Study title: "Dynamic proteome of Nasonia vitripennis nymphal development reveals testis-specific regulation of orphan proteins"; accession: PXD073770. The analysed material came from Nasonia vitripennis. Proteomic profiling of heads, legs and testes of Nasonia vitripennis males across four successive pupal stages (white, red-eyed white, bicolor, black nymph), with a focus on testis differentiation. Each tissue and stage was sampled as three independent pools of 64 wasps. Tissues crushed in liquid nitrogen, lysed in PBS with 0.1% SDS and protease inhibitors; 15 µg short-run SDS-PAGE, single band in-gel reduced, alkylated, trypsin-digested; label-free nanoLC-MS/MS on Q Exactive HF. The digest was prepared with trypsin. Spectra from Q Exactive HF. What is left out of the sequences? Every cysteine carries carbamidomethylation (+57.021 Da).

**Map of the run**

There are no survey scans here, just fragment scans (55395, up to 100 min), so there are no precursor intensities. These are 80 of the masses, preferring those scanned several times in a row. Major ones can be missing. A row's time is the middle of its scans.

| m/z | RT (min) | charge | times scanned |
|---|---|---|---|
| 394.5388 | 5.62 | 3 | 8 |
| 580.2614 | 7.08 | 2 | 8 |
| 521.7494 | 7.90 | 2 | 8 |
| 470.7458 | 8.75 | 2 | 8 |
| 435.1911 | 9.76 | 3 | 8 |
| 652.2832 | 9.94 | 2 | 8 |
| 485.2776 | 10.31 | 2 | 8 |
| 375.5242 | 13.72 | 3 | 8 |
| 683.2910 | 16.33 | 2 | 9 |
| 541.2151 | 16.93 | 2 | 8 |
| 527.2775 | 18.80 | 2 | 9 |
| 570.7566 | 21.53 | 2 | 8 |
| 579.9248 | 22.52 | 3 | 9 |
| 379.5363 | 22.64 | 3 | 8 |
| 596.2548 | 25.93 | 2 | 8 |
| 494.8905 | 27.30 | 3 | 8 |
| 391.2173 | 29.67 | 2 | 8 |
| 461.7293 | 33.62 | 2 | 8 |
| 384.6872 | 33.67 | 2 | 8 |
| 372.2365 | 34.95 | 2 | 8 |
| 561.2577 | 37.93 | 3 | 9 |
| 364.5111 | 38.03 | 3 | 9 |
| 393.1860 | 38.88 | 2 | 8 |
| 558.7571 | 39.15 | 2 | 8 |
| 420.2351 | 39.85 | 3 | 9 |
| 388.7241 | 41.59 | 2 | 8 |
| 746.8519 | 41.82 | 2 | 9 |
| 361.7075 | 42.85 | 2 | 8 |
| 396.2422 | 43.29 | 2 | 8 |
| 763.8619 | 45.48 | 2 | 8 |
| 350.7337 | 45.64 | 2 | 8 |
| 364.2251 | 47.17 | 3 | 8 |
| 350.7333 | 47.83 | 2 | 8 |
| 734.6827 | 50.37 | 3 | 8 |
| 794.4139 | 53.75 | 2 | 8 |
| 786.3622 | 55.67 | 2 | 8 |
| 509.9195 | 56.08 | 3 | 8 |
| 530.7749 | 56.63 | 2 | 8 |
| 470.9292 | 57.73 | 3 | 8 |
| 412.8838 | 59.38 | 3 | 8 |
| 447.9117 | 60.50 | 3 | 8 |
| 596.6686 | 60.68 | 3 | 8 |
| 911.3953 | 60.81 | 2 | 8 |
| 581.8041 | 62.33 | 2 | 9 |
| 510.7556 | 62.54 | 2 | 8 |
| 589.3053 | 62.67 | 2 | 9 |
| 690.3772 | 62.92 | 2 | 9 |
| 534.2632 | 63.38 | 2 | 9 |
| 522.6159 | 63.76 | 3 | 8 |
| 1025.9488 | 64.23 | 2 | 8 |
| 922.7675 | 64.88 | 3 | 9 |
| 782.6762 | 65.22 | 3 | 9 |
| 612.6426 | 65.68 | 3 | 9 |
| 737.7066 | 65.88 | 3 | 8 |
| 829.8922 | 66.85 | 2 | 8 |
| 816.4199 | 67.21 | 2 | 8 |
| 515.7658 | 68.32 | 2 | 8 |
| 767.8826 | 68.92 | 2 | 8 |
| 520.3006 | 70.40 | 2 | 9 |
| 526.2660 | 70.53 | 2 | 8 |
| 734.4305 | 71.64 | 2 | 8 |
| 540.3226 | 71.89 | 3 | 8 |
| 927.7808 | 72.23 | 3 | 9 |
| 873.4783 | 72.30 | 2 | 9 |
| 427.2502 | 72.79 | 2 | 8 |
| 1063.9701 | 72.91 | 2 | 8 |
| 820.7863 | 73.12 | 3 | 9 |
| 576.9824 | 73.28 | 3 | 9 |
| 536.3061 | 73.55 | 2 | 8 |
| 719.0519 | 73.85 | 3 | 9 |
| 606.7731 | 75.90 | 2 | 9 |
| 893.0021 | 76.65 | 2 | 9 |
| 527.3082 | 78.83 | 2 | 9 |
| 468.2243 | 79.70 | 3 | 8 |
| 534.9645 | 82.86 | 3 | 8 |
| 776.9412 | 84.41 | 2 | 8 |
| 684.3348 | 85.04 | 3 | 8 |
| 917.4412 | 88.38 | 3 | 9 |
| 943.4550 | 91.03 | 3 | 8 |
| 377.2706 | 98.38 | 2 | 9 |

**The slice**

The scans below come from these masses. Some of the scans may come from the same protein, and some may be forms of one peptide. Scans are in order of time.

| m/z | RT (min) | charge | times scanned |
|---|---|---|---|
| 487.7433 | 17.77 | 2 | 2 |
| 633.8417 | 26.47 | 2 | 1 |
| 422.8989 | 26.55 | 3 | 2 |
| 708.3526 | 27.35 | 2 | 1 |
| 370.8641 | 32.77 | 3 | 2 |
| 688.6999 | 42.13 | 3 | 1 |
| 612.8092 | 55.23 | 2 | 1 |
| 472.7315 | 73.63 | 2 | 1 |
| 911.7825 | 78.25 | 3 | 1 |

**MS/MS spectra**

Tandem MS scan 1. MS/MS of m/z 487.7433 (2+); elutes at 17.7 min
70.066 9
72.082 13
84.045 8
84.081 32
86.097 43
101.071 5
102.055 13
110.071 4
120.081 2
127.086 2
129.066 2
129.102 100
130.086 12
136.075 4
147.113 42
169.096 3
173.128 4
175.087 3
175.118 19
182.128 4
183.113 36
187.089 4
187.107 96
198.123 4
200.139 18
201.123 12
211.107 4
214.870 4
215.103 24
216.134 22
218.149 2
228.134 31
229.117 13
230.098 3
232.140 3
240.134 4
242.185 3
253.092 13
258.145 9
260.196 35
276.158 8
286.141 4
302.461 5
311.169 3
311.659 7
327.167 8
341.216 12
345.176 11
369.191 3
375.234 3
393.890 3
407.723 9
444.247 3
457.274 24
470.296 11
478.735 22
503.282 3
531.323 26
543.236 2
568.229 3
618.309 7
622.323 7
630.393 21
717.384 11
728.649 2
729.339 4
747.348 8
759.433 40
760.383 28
Ranked matches:
1. QVEDNLEK - 0.99
Ions assigned:
72.082	immonium V
84.045	immonium E-H2O
84.081	immonium K-NH3
86.097	immonium L/I
101.071	a1
102.055	immonium E
129.102	y1-H2O
130.086	y1-NH3
147.113	y1
200.139	a2
211.107	b2-NH3
228.134	b2
258.145	y2-H2O
276.158	y2
478.735	p-H2O²⁺
503.282	y4
618.309	y5
729.339	y6-H2O
747.348	y6

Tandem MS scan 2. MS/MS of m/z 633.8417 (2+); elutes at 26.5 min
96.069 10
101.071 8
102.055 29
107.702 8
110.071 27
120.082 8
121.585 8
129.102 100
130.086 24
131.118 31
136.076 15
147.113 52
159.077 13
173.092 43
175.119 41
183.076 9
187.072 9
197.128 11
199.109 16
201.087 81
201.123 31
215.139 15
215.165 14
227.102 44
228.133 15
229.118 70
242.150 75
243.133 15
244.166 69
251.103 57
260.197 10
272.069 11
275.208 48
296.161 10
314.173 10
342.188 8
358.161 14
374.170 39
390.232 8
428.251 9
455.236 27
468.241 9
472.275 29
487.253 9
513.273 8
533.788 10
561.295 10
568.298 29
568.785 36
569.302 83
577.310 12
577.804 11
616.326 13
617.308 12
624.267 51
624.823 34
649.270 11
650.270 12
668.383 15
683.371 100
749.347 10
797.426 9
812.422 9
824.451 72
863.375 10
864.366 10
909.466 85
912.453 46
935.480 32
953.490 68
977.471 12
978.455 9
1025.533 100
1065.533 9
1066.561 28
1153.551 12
Ranked matches:
1. IQIDEHDLKR - 0.99
Ions assigned:
101.071	immonium Q
102.055	immonium E
110.071	immonium H
175.119	y1
242.150	b2
513.273	y8²⁺
568.298	y9-H2O²⁺
568.785	y9-NH3²⁺
668.383	y5
797.426	y6
912.453	y7
1025.533	y8
Further peaks fit a co-eluting peptide: EAIEGTYIDKK, 2+, precursor 633.83. Ions: y1 147.113, b2 201.087, y2 275.208, b3 314.173, y3 390.232, y7 824.451, y8 953.490

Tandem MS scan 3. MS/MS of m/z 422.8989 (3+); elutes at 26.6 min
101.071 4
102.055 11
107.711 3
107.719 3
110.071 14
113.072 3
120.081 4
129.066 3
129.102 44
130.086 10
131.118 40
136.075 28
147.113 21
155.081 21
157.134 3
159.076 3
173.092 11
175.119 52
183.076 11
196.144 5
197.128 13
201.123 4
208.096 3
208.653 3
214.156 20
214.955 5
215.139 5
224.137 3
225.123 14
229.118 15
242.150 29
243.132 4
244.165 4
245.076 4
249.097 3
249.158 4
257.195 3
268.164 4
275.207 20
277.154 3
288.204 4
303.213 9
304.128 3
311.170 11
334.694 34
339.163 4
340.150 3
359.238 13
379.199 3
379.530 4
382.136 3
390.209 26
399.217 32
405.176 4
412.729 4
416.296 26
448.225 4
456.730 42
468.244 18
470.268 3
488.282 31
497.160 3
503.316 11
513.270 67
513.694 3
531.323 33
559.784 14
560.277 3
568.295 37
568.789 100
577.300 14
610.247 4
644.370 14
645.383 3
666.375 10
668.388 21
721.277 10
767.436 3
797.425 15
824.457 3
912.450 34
Same neutral mass as scan 2, at another charge and at about the same time. Shared peaks include that scan's b2, y1, y5, y6, y7 and y8²⁺.
Ranked matches:
1. IQIDEHDLKR - 0.99
Ions assigned:
101.071	immonium Q
102.055	immonium E
110.071	immonium H
175.119	y1
201.123	int. ID-CO
208.653	y3²⁺
214.156	a2
224.137	b2-H2O
225.123	b2-NH3
229.118	int. ID
242.150	b2
245.076	int. DE
303.213	y2
334.694	y5²⁺
382.136	int. DEH
390.209	y6-H2O²⁺
399.217	y6²⁺
416.296	y3
456.730	y7²⁺
497.160	int. DEHD
513.270	y8²⁺
531.323	y4
568.295	y9-H2O²⁺
568.789	y9-NH3²⁺
577.300	y9²⁺
668.388	y5
797.425	y6
912.450	y7

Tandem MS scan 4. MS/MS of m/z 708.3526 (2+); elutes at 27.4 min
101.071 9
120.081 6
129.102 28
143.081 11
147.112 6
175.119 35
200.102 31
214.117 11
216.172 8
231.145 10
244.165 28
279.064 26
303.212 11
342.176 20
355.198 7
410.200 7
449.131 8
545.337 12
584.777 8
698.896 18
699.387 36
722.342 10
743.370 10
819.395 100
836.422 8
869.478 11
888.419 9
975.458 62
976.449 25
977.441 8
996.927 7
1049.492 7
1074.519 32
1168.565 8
Ranked matches:
1. AAAQVSCDIQQPK - 0.99
Ions assigned:
101.071	immonium Q
129.102	y1-H2O
143.081	b2
147.112	y1
214.117	b3
244.165	y2
342.176	b4
355.198	y3-NH3
888.419	y7
975.458	y8
1074.519	y9

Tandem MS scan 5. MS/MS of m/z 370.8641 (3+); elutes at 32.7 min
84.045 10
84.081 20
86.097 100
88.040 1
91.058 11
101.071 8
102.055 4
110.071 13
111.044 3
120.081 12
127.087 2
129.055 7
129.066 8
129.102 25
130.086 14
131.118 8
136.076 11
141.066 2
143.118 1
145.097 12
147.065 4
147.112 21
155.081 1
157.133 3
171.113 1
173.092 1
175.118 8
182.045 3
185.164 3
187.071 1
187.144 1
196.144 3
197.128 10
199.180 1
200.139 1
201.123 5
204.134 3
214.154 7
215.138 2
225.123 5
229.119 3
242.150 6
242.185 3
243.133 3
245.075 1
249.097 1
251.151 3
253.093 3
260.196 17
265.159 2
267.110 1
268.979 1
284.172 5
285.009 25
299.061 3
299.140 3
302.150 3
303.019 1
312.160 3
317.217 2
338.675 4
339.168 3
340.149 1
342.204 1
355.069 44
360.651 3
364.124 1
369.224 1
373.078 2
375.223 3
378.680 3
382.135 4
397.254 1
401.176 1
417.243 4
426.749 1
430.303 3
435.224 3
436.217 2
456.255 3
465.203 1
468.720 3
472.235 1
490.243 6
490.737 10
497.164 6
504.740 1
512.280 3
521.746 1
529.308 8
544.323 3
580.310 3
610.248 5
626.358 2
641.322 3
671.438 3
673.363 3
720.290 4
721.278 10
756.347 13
Compared with scan 2, this peptide measures about 156.10 Da lighter. Shared peaks include scan 2's b2. Shifted by that mass, divided by the ion's charge: that scan's y5 to 512.280 (y4 here), y6 to 641.322 (y5 here), y7 to 756.347 (y6 here), y8²⁺ to 435.224 (y7²⁺ here).
Ranked matches:
1. IQIDEHDLK - 0.99
Ions assigned:
84.045	immonium E-H2O
84.081	immonium K-NH3
86.097	immonium L/I
88.040	immonium D
101.071	immonium Q
102.055	immonium E
110.071	immonium H
129.102	y1-H2O
130.086	y1-NH3
147.112	y1
214.154	a2
225.123	b2-NH3
242.150	b2
242.185	y2-H2O
260.196	y2
312.160	y5-H2O²⁺
364.124	int. DEH-H2O
375.223	y3
378.680	y6²⁺
382.135	int. DEH
435.224	y7²⁺
490.243	y8-H2O²⁺
490.737	y8-NH3²⁺
497.164	int. DEHD
512.280	y4
641.322	y5
756.347	y6

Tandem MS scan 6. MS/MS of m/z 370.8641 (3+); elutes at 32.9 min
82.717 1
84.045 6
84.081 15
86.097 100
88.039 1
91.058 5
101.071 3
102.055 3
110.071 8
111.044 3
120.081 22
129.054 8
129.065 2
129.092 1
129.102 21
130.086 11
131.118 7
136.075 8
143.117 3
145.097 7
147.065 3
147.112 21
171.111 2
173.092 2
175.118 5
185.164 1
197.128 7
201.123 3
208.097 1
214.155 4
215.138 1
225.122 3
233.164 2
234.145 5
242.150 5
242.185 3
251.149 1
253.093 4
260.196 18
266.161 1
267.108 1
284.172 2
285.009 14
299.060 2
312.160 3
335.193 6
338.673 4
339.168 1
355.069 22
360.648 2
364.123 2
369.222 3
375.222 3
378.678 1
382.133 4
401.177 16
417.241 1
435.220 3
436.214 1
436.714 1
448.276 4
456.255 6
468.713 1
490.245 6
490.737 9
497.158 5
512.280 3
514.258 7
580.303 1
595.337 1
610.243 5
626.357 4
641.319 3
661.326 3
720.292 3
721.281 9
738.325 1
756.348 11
Same precursor as scan 5 and at about the same time. The peaks in common include that scan's y1, y2, y3, y4, y5, y6, y6²⁺ and y7²⁺.
Ranked matches:
1. IQIDEHDLK - 0.99
Ions assigned:
84.045	immonium E-H2O
84.081	immonium K-NH3
86.097	immonium L/I
88.039	immonium D
101.071	immonium Q
102.055	immonium E
110.071	immonium H
129.102	y1-H2O
130.086	y1-NH3
147.112	y1
214.155	a2
225.122	b2-NH3
242.150	b2
242.185	y2-H2O
253.093	int. HD
260.196	y2
267.108	int. EH
312.160	y5-H2O²⁺
364.123	int. DEH-H2O
375.222	y3
378.678	y6²⁺
382.133	int. DEH
435.220	y7²⁺
490.245	y8-H2O²⁺
490.737	y8-NH3²⁺
497.158	int. DEHD
512.280	y4
641.319	y5
756.348	y6

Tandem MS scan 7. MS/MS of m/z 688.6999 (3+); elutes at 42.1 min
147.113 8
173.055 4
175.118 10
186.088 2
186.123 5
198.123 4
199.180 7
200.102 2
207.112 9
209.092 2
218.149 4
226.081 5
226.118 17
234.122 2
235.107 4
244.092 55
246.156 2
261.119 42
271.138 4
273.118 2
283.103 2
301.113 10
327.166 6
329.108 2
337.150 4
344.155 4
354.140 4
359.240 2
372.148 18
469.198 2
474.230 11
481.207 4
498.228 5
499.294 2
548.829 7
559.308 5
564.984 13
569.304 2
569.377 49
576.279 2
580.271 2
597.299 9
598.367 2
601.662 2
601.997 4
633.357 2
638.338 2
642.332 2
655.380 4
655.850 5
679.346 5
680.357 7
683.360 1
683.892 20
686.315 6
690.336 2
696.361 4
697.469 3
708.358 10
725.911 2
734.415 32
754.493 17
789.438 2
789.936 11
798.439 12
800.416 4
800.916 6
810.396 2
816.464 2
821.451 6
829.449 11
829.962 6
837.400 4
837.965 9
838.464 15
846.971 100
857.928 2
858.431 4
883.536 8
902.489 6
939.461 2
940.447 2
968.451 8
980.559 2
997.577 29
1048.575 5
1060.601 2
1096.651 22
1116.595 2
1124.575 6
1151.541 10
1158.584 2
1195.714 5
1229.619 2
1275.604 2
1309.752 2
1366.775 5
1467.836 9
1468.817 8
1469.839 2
Ranked matches:
1. AGDQPQTGNVVNEGKPLLAR - 0.99
Ions assigned:
173.055	int. GD
175.118	y1
186.123	int. GK
198.123	int. QP-CO
226.081	b3-H2O
226.118	int. QP
244.092	b3
246.156	y2
271.138	int. GNV
273.118	int. TGN
301.113	int. GDQ
327.166	int. PQT
344.155	a4
354.140	b4-H2O
359.240	y3
372.148	b4
469.198	b5
498.228	int. PQTGN
499.294	y9²⁺
548.829	y10²⁺
569.377	y5
597.299	int. PQTGNV
598.367	y11²⁺
655.380	y12²⁺
683.892	y13²⁺
697.469	y6
725.911	y14-NH3²⁺
734.415	y14²⁺
754.493	y7
789.438	y15-H2O²⁺
789.936	y15-NH3²⁺
798.439	y15²⁺
837.965	y16-H2O²⁺
838.464	y16-NH3²⁺
846.971	y16²⁺
883.536	y8
902.489	y17-NH3²⁺
940.447	a10
968.451	b10
980.559	y9-NH3
997.577	y9
1096.651	y10
1195.714	y11
1309.752	y12
1366.775	y13
1467.836	y14

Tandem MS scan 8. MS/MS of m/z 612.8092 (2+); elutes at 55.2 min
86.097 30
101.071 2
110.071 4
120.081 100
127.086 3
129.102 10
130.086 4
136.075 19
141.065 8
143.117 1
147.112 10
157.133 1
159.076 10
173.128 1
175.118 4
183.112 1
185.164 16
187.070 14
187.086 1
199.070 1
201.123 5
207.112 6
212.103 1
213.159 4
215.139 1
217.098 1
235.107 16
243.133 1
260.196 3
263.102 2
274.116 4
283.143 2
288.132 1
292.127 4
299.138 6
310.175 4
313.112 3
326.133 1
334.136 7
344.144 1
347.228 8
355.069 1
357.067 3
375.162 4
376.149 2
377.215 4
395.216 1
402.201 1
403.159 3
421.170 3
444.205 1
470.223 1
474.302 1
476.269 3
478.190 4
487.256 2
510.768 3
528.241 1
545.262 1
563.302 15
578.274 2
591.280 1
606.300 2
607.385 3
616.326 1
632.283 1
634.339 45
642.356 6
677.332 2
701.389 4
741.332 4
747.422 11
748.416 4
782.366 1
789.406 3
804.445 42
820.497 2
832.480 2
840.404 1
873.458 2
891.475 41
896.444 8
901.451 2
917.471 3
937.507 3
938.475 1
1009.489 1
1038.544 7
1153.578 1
Ranked matches:
1. ADFSGIASESLK - 0.99
Ions assigned:
86.097	immonium L/I
120.081	immonium F
129.102	y1-H2O
130.086	y1-NH3
147.112	y1
159.076	a2
173.128	int. SL-CO
183.112	int. SL-H2O
187.070	b2
201.123	int. SL
207.112	int. FS-CO
217.098	int. FS-H2O
235.107	int. FS
260.196	y2
263.102	int. DF
274.116	int. FSG-H2O
292.127	int. FSG
334.136	b3
347.228	y3
403.159	b4-H2O
421.170	b4
476.269	y4
478.190	b5
510.768	y10-H2O²⁺
563.302	y5
591.280	b6
616.326	y6-H2O
634.339	y6
747.422	y7
804.445	y8
873.458	y9-H2O
891.475	y9
1038.544	y10
1153.578	y11

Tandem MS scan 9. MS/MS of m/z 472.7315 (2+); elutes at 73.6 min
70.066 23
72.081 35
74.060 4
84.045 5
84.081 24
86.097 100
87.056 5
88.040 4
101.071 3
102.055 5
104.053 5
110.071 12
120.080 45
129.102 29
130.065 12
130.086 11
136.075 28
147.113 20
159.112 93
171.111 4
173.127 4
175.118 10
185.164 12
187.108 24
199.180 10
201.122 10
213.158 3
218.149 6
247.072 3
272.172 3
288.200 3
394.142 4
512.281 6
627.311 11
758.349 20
Ranked matches:
1. SVMDFFAK - 0.99
Ions assigned:
72.081	immonium V
84.081	immonium K-NH3
88.040	immonium D
104.053	immonium M
120.080	immonium F
129.102	y1-H2O
130.086	y1-NH3
147.113	y1
159.112	a2
187.108	b2
201.122	y2-NH3
218.149	y2
247.072	int. MD
394.142	int. MDF
512.281	y4
627.311	y5
758.349	y6

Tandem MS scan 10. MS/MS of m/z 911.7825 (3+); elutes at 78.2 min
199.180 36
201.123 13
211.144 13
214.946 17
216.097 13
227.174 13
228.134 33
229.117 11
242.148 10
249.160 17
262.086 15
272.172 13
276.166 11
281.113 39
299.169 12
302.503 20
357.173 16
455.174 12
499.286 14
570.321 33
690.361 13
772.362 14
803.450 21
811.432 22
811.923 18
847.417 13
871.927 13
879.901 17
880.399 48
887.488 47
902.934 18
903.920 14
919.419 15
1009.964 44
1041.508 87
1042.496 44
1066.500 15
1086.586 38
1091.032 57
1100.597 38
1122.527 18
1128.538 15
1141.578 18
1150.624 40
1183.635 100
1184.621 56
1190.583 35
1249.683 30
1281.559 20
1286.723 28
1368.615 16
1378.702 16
Ranked matches: no reliable match

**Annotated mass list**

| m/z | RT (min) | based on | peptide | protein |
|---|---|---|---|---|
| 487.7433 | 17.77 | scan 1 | QVEDNLEK | Serpin domain-containing protein (A0A7M7QY50) |
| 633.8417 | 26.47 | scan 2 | IQIDEHDLKR | Serpin domain-containing protein (A0A7M7QY50) |
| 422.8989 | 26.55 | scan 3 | IQIDEHDLKR | Serpin domain-containing protein (A0A7M7QY50) |
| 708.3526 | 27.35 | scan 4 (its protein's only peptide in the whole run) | AAAQVSCDIQQPK | Exosome complex component RRP45 (A0A7M7HA45) (rests on one peptide) |
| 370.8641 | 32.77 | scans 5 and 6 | IQIDEHDLK | Serpin domain-containing protein (A0A7M7QY50) |
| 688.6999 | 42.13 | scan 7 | AGDQPQTGNVVNEGKPLLAR | mRNA-decapping enzyme C-terminal domain-containing protein (A0A7M7QXZ6) |
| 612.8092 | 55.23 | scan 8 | ADFSGIASESLK | Serpin domain-containing protein (A0A7M7QY50) |
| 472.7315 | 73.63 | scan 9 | SVMDFFAK | mRNA-decapping enzyme C-terminal domain-containing protein (A0A7M7QXZ6) |
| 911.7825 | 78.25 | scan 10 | not assigned | - |

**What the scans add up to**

- Scans 1, 2, 3, 5, 6 and 8: 4 peptides of Serpin domain-containing protein (A0A7M7QY50). These scans cover residues 248-265 and 302-313 of its 382 residues.
- Scans 7 and 9: 2 peptides of mRNA-decapping enzyme C-terminal domain-containing protein (100116777, A0A7M7QXZ6). These scans cover residues 207-214 and 224-243 of its 487 residues.